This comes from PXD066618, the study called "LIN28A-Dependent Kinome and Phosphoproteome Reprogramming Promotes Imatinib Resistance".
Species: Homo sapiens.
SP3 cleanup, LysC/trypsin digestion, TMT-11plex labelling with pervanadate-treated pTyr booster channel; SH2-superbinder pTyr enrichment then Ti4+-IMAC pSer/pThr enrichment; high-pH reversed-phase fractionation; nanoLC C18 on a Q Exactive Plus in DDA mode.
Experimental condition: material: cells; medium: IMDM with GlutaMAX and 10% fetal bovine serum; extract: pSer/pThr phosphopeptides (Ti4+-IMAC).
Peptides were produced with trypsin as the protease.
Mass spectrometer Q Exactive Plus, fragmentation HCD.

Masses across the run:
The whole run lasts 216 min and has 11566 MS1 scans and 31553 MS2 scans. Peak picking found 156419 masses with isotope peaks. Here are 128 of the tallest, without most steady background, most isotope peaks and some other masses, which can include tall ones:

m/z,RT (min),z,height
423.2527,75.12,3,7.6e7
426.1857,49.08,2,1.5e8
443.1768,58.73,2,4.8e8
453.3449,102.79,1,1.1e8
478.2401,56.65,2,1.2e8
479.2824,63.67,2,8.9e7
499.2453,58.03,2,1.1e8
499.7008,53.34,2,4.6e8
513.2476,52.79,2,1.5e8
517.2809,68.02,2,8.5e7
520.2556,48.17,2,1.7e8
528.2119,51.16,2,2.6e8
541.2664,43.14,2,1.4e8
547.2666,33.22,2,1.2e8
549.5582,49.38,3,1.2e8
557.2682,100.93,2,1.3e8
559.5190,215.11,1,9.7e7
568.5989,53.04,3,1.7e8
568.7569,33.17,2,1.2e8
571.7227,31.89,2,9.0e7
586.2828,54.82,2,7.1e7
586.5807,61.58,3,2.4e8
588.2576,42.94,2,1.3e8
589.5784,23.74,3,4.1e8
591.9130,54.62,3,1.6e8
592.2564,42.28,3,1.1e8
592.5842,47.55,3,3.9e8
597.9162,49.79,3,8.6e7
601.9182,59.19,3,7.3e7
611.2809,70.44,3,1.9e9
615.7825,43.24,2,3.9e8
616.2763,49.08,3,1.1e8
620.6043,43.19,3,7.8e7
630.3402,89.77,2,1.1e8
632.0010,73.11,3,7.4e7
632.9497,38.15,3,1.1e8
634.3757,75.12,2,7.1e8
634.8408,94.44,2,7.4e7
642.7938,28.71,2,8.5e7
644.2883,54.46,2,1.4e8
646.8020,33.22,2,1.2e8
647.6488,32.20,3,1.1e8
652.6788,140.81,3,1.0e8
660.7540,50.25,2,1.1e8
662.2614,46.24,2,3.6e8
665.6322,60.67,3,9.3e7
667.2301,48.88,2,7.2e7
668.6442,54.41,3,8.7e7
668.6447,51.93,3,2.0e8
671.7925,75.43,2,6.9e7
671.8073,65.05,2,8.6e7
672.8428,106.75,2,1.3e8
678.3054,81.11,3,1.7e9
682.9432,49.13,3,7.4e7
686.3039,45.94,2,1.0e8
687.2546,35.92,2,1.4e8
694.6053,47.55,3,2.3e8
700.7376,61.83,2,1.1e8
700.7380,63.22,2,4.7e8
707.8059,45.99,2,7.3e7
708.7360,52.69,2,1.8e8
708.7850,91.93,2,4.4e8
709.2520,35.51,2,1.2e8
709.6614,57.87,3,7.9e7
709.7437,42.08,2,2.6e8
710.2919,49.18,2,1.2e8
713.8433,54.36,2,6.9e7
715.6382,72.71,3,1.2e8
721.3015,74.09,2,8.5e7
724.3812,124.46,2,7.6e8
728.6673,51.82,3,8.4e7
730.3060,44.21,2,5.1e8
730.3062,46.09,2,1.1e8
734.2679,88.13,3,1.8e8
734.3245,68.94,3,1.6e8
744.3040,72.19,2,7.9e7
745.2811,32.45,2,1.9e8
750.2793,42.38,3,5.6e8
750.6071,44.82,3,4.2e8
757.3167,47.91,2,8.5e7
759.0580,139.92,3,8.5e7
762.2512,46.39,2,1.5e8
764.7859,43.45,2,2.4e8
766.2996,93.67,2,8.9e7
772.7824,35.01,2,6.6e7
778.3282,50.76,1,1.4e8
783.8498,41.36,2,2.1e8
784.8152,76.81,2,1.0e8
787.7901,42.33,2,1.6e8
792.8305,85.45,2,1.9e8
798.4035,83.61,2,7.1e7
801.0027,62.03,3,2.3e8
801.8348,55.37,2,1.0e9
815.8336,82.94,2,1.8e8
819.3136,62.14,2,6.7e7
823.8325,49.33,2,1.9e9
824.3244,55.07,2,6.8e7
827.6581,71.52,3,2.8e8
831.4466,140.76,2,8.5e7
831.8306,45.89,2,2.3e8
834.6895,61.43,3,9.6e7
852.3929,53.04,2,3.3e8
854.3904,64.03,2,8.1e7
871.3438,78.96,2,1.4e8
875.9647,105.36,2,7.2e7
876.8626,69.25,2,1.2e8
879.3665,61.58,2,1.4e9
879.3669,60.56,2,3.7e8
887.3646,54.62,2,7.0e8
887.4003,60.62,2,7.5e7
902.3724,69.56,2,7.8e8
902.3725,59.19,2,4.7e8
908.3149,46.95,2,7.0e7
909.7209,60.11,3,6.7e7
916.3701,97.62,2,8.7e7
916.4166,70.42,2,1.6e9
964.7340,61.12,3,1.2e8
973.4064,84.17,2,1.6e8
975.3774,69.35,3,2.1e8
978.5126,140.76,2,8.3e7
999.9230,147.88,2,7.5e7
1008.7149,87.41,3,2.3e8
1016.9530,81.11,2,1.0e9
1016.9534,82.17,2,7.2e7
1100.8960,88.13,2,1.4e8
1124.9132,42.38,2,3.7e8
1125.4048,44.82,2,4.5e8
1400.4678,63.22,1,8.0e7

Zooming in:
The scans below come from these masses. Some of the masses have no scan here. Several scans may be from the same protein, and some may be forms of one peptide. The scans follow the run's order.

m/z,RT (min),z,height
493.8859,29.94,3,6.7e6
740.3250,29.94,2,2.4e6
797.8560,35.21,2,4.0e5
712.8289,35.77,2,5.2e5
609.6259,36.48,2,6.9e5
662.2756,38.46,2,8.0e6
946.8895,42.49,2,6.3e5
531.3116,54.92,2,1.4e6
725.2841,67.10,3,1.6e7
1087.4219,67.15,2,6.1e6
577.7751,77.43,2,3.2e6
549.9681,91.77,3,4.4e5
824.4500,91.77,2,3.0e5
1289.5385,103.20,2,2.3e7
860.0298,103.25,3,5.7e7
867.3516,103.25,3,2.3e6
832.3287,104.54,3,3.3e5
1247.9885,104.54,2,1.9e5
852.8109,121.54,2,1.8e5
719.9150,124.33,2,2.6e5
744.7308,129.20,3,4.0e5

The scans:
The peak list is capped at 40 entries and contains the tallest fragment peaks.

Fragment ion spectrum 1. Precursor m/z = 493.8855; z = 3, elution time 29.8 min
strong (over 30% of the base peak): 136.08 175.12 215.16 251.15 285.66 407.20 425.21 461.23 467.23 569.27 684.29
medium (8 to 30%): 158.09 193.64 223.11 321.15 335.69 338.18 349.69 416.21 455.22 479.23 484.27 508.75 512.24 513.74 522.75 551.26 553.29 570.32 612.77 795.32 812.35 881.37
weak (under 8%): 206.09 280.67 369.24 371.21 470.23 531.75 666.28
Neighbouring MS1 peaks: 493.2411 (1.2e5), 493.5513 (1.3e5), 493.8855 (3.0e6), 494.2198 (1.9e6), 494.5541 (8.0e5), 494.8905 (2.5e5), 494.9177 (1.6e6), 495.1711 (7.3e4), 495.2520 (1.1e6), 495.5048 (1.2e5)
Best candidate: [+229.1629]-RDS[+79.9663]QDGSSYR
Match confidence: secure
Protein: LIM and SH3 domain protein 1 (LASP1, Q14847)
Peaks accounted for:
- 136.08: imm(Y)
- 158.09: y1-NH3
- 175.12: y1
- 193.64: b1(2+)
- 251.15: b2(2+)
- 285.66: b3-H3PO4(2+)
- 321.15: y2-NH3
- 338.18: y2
- 349.69: b4-H3PO4(2+)
- 407.20: y3-H2O
- 425.21: y3
- 461.23: p-H3PO4(3+)
- 479.23: b7-H3PO4(2+)
- 484.27: b2-NH3
- 512.24: y4
- 522.75: b8-H3PO4(2+)
- 551.26: y5-H2O
- 569.27: y5
- 570.32: b3-H3PO4
- 666.28: y6-H2O
- 684.29: y6
- 795.32: y7-NH3
- 812.35: y7
- 881.37: y8-H3PO4

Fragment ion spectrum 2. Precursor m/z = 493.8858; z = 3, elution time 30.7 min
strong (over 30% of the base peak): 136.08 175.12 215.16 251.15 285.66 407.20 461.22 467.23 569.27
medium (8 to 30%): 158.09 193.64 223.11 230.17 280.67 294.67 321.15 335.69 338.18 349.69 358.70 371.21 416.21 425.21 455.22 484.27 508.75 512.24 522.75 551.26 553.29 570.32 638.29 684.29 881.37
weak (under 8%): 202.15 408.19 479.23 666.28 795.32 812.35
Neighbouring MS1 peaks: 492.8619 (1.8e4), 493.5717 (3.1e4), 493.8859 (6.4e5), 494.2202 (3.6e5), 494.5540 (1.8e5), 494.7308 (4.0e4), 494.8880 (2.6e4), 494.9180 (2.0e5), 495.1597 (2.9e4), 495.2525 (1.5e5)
The same precursor as scan 1. Recurring here: that scan's b2(2+), y1, y2, y3, y4, y5, y6 and y7.
Best candidate: [+229.1629]-RDS[+79.9663]QDGSSYR
Match confidence: secure
Protein: LIM and SH3 domain protein 1 (LASP1, Q14847)
Peaks accounted for:
- 136.08: imm(Y)
- 158.09: y1-NH3
- 175.12: y1
- 193.64: b1(2+)
- 230.17: whole tag
- 251.15: b2(2+)
- 285.66: b3-H3PO4(2+)
- 321.15: y2-NH3
- 338.18: y2
- 349.69: b4-H3PO4(2+)
- 407.20: y3-H2O
- 408.19: y3-NH3
- 425.21: y3
- 461.22: p-H3PO4(3+)
- 479.23: b7-H3PO4(2+)
- 484.27: b2-NH3
- 512.24: y4
- 522.75: b8-H3PO4(2+)
- 551.26: y5-H2O
- 569.27: y5
- 570.32: b3-H3PO4
- 666.28: y6-H2O
- 684.29: y6
- 795.32: y7-NH3
- 812.35: y7
- 881.37: y8-H3PO4

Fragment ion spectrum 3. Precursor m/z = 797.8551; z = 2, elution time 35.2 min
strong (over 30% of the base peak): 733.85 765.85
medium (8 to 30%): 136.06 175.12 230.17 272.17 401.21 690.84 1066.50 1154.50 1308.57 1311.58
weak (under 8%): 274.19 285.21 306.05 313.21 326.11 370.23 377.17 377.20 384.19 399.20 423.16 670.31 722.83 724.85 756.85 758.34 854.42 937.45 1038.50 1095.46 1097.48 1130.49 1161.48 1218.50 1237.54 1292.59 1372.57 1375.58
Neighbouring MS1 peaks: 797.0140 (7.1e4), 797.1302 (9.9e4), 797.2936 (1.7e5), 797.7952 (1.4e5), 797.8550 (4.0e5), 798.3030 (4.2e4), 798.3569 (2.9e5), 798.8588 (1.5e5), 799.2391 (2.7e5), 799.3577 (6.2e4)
Best candidate: [+229.1629]-M[+15.9949]GPSGGEGM[+15.9949]EPER
Match confidence: probable
Protein: LIM and SH3 domain protein 1 (LASP1, Q14847)
Peaks accounted for:
- 175.12: y1
- 230.17: whole tag
- 370.23: b2-CH4SO
- 377.20: b1
- 384.19: y3-NH3
- 401.21: y3
- 670.31: y6-CH4SO
- 765.85: p-CH4SO(2+)
- 854.42: b8-CH4SO
- 1097.48: y11-CH4SO
- 1130.49: b10-CH4SO
- 1154.50: y12-CH4SO
- 1161.48: y11
- 1218.50: y12

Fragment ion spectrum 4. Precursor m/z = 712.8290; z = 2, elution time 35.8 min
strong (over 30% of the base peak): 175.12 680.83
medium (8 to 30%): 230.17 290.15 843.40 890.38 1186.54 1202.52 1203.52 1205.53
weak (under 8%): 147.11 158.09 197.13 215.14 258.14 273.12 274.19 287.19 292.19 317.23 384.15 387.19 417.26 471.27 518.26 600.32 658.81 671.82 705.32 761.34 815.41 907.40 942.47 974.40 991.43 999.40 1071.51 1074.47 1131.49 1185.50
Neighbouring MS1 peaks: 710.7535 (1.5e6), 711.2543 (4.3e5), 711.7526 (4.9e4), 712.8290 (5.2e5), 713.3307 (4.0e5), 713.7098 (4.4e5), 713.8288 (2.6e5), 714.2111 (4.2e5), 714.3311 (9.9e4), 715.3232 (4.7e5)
Best candidate: [+229.1629]-GM[+15.9949]TENEVEDR
Match confidence: secure
Protein: Cullin-2 (CUL2, Q13617)
Peaks accounted for:
- 158.09: y1-NH3
- 175.12: y1
- 230.17: whole tag
- 273.12: y2-NH3
- 287.19: b1
- 290.15: y2
- 471.27: b3-CH4SO
- 518.26: y4
- 600.32: b4-CH4SO
- 680.83: p-CH4SO(2+)
- 761.34: y6
- 843.40: b6-CH4SO
- 890.38: y7
- 907.40: b6
- 942.47: b7-CH4SO
- 974.40: y8-NH3
- 991.43: y8
- 1071.51: b8-CH4SO
- 1074.47: y9-CH4SO
- 1186.54: b9-CH4SO

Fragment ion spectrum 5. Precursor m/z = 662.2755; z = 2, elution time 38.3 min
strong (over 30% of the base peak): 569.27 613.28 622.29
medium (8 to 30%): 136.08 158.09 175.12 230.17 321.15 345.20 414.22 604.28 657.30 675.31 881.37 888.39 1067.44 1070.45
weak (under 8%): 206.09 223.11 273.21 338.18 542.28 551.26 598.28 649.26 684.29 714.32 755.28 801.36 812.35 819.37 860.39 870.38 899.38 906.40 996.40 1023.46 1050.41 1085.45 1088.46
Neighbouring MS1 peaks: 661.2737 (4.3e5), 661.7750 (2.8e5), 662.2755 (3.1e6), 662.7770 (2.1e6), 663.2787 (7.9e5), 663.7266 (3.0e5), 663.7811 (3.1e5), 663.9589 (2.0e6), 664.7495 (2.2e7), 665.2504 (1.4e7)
Compared with scan 1, this peptide measures about 156.10 Da lighter. The peaks in common include scan 1's y1, y2, y5, y6 and y7.
Best candidate: [+229.1629]-DS[+79.9663]QDGSSYR
Match confidence: secure
Protein: LIM and SH3 domain protein 1 (LASP1, Q14847)
Peaks accounted for:
- 136.08: imm(Y)
- 158.09: y1-NH3
- 175.12: y1
- 230.17: whole tag
- 321.15: y2-NH3
- 338.18: y2
- 345.20: b1
- 414.22: b2-H3PO4
- 542.28: b3-H3PO4
- 551.26: y5-H2O
- 569.27: y5
- 613.28: p-H3PO4(2+)
- 657.30: b4-H3PO4
- 684.29: y6
- 714.32: b5-H3PO4
- 755.28: b4
- 801.36: b6-H3PO4
- 812.35: y7
- 881.37: y8-H3PO4
- 888.39: b7-H3PO4

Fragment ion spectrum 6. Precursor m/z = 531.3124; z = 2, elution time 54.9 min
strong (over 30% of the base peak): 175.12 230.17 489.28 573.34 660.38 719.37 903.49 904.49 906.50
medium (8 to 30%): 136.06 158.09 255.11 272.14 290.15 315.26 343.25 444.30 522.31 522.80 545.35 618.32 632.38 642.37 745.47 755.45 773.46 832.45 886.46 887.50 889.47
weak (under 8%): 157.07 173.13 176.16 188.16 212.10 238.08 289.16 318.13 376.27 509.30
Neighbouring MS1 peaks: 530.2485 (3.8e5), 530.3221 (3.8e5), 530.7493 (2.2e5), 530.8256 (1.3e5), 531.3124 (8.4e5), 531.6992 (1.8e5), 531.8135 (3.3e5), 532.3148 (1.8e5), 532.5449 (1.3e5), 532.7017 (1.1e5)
Best candidate: [+229.1629]-LTESINR
Match confidence: secure
Protein: DNA replication licensing factor MCM3 (MCM3, P25205)
Peaks accounted for:
- 158.09: y1-NH3
- 175.12: y1
- 230.17: whole tag
- 272.14: y2-NH3
- 289.16: y2
- 315.26: a1
- 318.13: internal TES
- 343.25: b1
- 444.30: b2
- 489.28: y4
- 522.31: p-H2O(2+)
- 522.80: p-NH3(2+)
- 545.35: a3
- 573.34: b3
- 618.32: y5
- 632.38: a4
- 642.37: b4-H2O
- 660.38: b4
- 719.37: y6
- 745.47: a5
- 755.45: b5-H2O
- 773.46: b5
- 887.50: b6

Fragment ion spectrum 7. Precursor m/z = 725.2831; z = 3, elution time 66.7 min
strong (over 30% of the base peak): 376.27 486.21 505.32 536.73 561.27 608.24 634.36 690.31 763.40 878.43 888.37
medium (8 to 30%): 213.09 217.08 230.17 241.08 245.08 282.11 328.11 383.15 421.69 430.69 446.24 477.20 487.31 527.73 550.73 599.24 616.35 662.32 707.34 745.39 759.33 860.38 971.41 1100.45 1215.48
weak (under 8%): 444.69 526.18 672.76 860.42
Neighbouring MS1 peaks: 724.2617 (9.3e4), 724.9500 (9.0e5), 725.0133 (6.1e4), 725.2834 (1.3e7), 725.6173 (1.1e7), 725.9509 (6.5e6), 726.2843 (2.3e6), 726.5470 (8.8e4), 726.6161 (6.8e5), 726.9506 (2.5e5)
Best candidate: [+229.1629]-SEDES[+79.9663]ET[+79.9663]EDEEEK[+229.1629]
Match confidence: secure
Protein: DNA replication licensing factor MCM3 (MCM3, P25205)
Peaks accounted for:
- 217.08: internal ED-CO
- 230.17: whole tag
- 245.08: internal ED
- 376.27: y1
- 446.24: b2
- 487.31: y2-H2O
- 505.32: y2
- 561.27: b3
- 616.35: y3-H2O
- 634.36: y3
- 662.32: a4
- 690.31: b4
- 745.39: y4-H2O
- 759.33: b5-H3PO4
- 763.40: y4
- 860.42: y5-H2O
- 878.43: y5
- 888.37: b6-H3PO4

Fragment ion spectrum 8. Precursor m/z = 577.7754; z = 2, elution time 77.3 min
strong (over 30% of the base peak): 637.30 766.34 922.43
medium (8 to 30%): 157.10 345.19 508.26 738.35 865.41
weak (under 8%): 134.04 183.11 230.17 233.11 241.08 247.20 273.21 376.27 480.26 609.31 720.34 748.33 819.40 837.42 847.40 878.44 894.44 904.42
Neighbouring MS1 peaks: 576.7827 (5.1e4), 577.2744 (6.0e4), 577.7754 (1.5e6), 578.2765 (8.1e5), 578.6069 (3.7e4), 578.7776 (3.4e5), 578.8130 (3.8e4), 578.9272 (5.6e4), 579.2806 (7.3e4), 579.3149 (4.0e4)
Best candidate: [+229.1629]-DYEEVGVD
Match confidence: secure
Protein: Tubulin alpha-1A chain (TUBA1A, Q71U36) (or a close relative)
Peaks accounted for:
- 134.04: y1
- 157.10: internal VG
- 230.17: whole tag
- 233.11: y2
- 345.19: b1
- 480.26: a2
- 508.26: b2
- 609.31: a3
- 637.30: b3
- 738.35: a4
- 748.33: b4-H2O
- 766.34: b4
- 837.42: a5
- 847.40: b5-H2O
- 865.41: b5
- 894.44: a6
- 904.42: b6-H2O
- 922.43: b6

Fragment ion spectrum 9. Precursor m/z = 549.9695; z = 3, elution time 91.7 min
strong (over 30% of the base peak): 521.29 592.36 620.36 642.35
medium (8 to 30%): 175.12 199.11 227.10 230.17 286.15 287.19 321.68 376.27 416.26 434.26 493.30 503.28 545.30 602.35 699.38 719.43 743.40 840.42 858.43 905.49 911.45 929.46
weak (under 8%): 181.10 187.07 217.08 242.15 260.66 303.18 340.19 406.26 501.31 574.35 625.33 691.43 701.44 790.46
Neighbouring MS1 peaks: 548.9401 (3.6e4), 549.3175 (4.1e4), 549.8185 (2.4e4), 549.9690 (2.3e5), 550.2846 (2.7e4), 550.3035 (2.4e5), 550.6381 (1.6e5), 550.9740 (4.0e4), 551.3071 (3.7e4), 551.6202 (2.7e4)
Best candidate: [+229.1629]-GFSVVADTPELQR
Match confidence: secure
Protein: LIM and SH3 domain protein 1 (LASP1, Q14847)
Peaks accounted for:
- 175.12: y1
- 181.10: internal TP-H2O
- 187.07: internal AD
- 199.11: internal TP
- 217.08: internal DT
- 227.10: internal PE
- 230.17: whole tag
- 242.15: internal LQ
- 286.15: y2-NH3
- 287.19: b1
- 303.18: y2
- 321.68: y5(2+)
- 340.19: internal PEL
- 406.26: a2
- 416.26: y3
- 434.26: b2
- 493.30: a3
- 503.28: b3-H2O
- 521.29: b3
- 545.30: y4
- 592.36: a4
- 602.35: b4-H2O
- 620.36: b4
- 625.33: y5-NH3
- 642.35: y5
- 691.43: a5
- 719.43: b5
- 743.40: y6
- 790.46: b6
- 840.42: y7-H2O
- 858.43: y7
- 905.49: b7
- 911.45: y8-H2O
- 929.46: y8

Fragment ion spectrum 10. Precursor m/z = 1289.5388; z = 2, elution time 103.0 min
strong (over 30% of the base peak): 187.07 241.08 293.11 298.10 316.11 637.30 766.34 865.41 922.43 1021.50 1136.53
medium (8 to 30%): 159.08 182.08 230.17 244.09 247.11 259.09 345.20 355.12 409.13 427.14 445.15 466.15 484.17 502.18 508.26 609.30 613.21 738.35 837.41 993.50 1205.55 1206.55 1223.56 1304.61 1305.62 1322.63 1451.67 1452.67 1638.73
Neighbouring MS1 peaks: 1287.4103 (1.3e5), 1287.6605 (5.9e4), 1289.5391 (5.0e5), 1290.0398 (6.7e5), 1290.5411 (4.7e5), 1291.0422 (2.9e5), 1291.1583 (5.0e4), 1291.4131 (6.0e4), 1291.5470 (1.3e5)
Relative to scan 8, this peptide measures about 1423.53 Da heavier. The peaks in common include scan 8's b1, b2, b3, b4, b5 and b6.
Best candidate: [+229.1629]-DYEEVGVDSVEGEGEEEGEEY
Match confidence: secure
Protein: Tubulin alpha-1A chain (TUBA1A, Q71U36) (or a close relative)
Peaks accounted for:
- 159.08: internal EG-CO
- 182.08: y1
- 187.07: internal EG
- 230.17: whole tag
- 241.08: internal EE-H2O
- 244.09: internal GEG
- 259.09: internal EE
- 293.11: y2-H2O
- 298.10: internal EGE-H2O
- 316.11: internal EGE
- 345.20: b1
- 445.15: internal EGEE
- 508.26: b2
- 609.30: a3
- 637.30: b3
- 738.35: a4
- 766.34: b4
- 837.41: a5
- 865.41: b5
- 922.43: b6
- 993.50: a7
- 1021.50: b7
- 1136.53: b8
- 1205.55: b9-H2O
- 1206.55: b9-H2O 13C
- 1223.56: b9
- 1304.61: b10-H2O
- 1305.62: b10-H2O 13C
- 1322.63: b10
- 1451.67: b11
- 1452.67: b11 13C

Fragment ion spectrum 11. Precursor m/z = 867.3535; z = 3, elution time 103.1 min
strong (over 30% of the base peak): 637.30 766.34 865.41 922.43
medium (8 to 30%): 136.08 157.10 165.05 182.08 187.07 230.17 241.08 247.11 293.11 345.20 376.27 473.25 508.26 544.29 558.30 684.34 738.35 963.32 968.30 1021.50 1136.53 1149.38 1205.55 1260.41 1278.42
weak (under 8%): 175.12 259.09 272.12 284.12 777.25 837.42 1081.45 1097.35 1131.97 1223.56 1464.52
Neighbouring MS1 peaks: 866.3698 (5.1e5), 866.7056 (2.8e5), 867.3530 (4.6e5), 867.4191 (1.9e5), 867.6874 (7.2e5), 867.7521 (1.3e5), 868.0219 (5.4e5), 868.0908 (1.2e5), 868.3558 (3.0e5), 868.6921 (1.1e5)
Best candidate: not identified

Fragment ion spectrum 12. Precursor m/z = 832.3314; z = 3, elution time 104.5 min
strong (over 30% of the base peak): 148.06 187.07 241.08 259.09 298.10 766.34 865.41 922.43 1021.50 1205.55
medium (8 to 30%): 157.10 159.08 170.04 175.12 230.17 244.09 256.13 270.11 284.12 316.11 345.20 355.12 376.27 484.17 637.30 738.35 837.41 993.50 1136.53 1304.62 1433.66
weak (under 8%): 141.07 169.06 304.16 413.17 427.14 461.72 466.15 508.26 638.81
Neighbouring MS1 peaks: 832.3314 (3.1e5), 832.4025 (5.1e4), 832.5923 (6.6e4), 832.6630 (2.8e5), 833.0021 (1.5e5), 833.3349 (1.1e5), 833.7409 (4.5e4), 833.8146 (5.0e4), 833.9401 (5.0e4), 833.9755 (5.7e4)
Relative to scan 10, this peptide measures about 83.09 Da lighter. Recurring here: that scan's b1, b2, b3, b4, b5, b6, b7 and b8.
Best candidate: [+229.1629]-DYEEVGVDS[+79.9663]VEGEGEEEGEE
Match confidence: secure
Protein: Tubulin alpha-1A chain (TUBA1A, Q71U36) (or a close relative)
Peaks accounted for:
- 148.06: y1
- 157.10: internal VG
- 159.08: internal EG-CO
- 169.06: internal EG-H2O
- 187.07: internal EG
- 230.17: whole tag
- 244.09: internal GEG
- 259.09: y2-H2O
- 316.11: y3-H2O
- 345.20: b1
- 508.26: b2
- 637.30: b3
- 738.35: a4
- 766.34: b4
- 837.41: a5
- 865.41: b5
- 922.43: b6
- 993.50: a7
- 1021.50: b7
- 1136.53: b8
- 1205.55: b9-H3PO4
- 1304.62: b10-H3PO4
- 1433.66: b11-H3PO4

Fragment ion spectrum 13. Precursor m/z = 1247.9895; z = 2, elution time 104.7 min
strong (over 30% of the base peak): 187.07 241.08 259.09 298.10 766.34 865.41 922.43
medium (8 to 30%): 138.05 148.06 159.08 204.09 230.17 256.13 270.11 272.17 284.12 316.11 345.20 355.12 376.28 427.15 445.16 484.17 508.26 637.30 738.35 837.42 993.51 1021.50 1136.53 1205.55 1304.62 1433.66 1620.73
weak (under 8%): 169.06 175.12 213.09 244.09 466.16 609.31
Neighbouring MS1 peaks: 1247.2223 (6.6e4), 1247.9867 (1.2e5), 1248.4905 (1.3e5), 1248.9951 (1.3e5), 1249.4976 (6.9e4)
The same neutral mass as scan 12, in a different charge state and at about the same time. The peaks in common include scan 12's b2, b3, b4, b5, b6, b7, b8 and y1.
Best candidate: [+229.1629]-DYEEVGVDS[+79.9663]VEGEGEEEGEE
Match confidence: secure
Protein: Tubulin alpha-1A chain (TUBA1A, Q71U36) (or a close relative)
Peaks accounted for:
- 148.06: y1
- 159.08: internal EG-CO
- 169.06: internal EG-H2O
- 187.07: internal EG
- 230.17: whole tag
- 244.09: internal GEG
- 259.09: y2-H2O
- 316.11: y3-H2O
- 345.20: b1
- 445.16: y4-H2O
- 508.26: b2
- 609.31: a3
- 637.30: b3
- 738.35: a4
- 766.34: b4
- 837.42: a5
- 865.41: b5
- 922.43: b6
- 993.51: a7
- 1021.50: b7
- 1136.53: b8
- 1205.55: b9-H3PO4
- 1304.62: b10-H3PO4
- 1433.66: b11-H3PO4

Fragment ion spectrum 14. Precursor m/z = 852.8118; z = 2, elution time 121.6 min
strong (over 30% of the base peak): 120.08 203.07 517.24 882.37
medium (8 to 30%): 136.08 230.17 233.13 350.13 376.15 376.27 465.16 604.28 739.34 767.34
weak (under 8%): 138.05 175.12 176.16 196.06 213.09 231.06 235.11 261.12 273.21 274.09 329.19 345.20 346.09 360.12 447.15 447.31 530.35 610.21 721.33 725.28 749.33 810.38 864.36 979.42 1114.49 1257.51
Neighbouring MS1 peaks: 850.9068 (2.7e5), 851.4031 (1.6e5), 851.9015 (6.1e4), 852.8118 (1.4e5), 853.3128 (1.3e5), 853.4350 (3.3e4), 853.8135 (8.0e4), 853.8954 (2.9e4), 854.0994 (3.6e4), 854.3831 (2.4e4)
Best candidate: [+229.1629]-DGDSYDPYDFS[+79.9663]D
Match confidence: secure
Protein: DNA replication licensing factor MCM3 (MCM3, P25205)
Peaks accounted for:
- 120.08: imm(F)
- 136.08: imm(Y)
- 203.07: y2-H3PO4
- 213.09: internal DP
- 230.17: whole tag
- 233.13: internal PY-CO
- 261.12: internal PY
- 345.20: b1
- 350.13: y3-H3PO4
- 376.15: internal YDP
- 465.16: y4-H3PO4
- 517.24: b3
- 604.28: b4
- 725.28: y6-H3PO4
- 739.34: a5
- 749.33: b5-H2O
- 767.34: b5
- 864.36: b6-H2O
- 882.37: b6
- 979.42: b7
- 1257.51: b9

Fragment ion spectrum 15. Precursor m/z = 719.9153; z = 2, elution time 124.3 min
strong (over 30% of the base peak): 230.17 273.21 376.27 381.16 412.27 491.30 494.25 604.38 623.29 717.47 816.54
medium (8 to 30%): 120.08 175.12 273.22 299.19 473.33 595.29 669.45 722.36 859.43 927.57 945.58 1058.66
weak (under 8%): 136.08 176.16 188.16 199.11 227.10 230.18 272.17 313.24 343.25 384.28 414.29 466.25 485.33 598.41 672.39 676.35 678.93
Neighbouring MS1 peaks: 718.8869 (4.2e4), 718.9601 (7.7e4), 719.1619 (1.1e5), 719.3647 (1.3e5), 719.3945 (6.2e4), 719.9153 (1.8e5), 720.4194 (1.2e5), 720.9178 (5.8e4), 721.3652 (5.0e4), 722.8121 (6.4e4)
Best candidate: [+229.1629]-C[+47.9847]IEVLIDK[+229.1629]
Match confidence: probable
Protein: Cullin-2 (CUL2, Q13617)
Peaks accounted for:
- 230.17: whole tag
- 376.27: y1
- 381.16: b1
- 466.25: a2
- 491.30: y2
- 494.25: b2
- 595.29: a3
- 604.38: y3
- 623.29: b3
- 717.47: y4
- 722.36: b4
- 816.54: y5
- 927.57: y6-H2O
- 945.58: y6
- 1058.66: y7

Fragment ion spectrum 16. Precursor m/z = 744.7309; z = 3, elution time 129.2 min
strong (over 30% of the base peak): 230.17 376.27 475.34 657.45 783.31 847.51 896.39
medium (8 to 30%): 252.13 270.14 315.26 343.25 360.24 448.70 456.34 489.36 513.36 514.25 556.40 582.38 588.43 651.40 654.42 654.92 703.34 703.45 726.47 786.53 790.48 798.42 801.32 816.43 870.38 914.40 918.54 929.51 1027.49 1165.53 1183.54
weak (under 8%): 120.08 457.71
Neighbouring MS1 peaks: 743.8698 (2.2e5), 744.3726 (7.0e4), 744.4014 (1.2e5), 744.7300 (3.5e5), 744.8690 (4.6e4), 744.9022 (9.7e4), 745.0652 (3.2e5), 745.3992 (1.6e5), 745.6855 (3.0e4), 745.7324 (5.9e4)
Best candidate: [+229.1629]-SSS[+79.9663]ETILSSLAGSDIVK[+229.1629]
Match confidence: uncertain
Runners-up: [+229.1629]-SS[+79.9663]SETILSSLAGSDIVK[+229.1629], outside chance; [+229.1629]-S[+79.9663]SSETILSSLAGSDIVK[+229.1629], outside chance
Protein: Cerebellar degeneration-related protein 2 (CDR2, Q01850)
Peaks accounted for (best match):
- 230.17: whole tag
- 376.27: y1
- 475.34: y2
- 588.43: y3
- 703.34: b5-H3PO4
- 703.45: y4
- 783.31: b5-H2O
- 790.48: y5
- 801.32: b5
- 816.43: b6-H3PO4
- 847.51: y6
- 896.39: b6-H2O
- 914.40: b6
- 918.54: y7
- 929.51: b7-H3PO4
- 1027.49: b7
- 1183.54: b9-H2O

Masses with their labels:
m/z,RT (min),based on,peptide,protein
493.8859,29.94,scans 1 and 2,[+229.1629]-RDS[+79.9663]QDGSSYR,LASP1
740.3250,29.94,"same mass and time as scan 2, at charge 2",[+229.1629]-RDS[+79.9663]QDGSSYR,LASP1
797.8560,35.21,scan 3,[+229.1629]-M[+15.9949]GPSGGEGM[+15.9949]EPER,LASP1
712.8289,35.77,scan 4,[+229.1629]-GM[+15.9949]TENEVEDR,CUL2
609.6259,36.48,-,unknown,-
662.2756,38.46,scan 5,[+229.1629]-DS[+79.9663]QDGSSYR,LASP1
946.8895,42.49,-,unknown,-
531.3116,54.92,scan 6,[+229.1629]-LTESINR,MCM3
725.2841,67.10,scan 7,[+229.1629]-SEDES[+79.9663]ET[+79.9663]EDEEEK[+229.1629],MCM3
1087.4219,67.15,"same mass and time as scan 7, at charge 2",[+229.1629]-SEDES[+79.9663]ET[+79.9663]EDEEEK[+229.1629],MCM3
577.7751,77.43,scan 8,[+229.1629]-DYEEVGVD,TUBA1A (or a close relative)
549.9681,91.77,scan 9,[+229.1629]-GFSVVADTPELQR,LASP1
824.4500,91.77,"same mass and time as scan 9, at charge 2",[+229.1629]-GFSVVADTPELQR,LASP1
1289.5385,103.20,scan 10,[+229.1629]-DYEEVGVDSVEGEGEEEGEEY,TUBA1A (or a close relative)
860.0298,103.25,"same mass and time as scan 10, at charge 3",[+229.1629]-DYEEVGVDSVEGEGEEEGEEY,TUBA1A (or a close relative)
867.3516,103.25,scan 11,unknown,-
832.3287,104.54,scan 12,[+229.1629]-DYEEVGVDS[+79.9663]VEGEGEEEGEE,TUBA1A (or a close relative)
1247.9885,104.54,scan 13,[+229.1629]-DYEEVGVDS[+79.9663]VEGEGEEEGEE,TUBA1A (or a close relative)
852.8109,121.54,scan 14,[+229.1629]-DGDSYDPYDFS[+79.9663]D,MCM3
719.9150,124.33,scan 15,[+229.1629]-C[+47.9847]IEVLIDK[+229.1629],CUL2
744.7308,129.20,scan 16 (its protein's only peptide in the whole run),[+229.1629]-SSS[+79.9663]ETILSSLAGSDIVK[+229.1629] (site uncertain),CDR2 (rests on one peptide)

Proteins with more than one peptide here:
- Scans 1, 2, 3, 5 and 9: 4 peptides of LIM and SH3 domain protein 1 (LASP1, Q14847). These scans cover residues 97-109 and 131-153 of its 261 residues.
- Scans 4 and 15: 2 peptides of Cullin-2 (CUL2, Q13617). These scans cover residues 405-414 and 721-728 of its 745 residues.
- Scans 6, 7 and 14: 3 peptides of DNA replication licensing factor MCM3 (MCM3, P25205). These scans cover residues 668-680, 701-712 and 768-774 of its 808 residues.
- Scans 8, 10, 12 and 13: 3 peptides of Tubulin alpha-1A chain (TUBA1A, Q71U36). These scans cover residues 431-451 of its 451 residues. Each could also come from a close relative.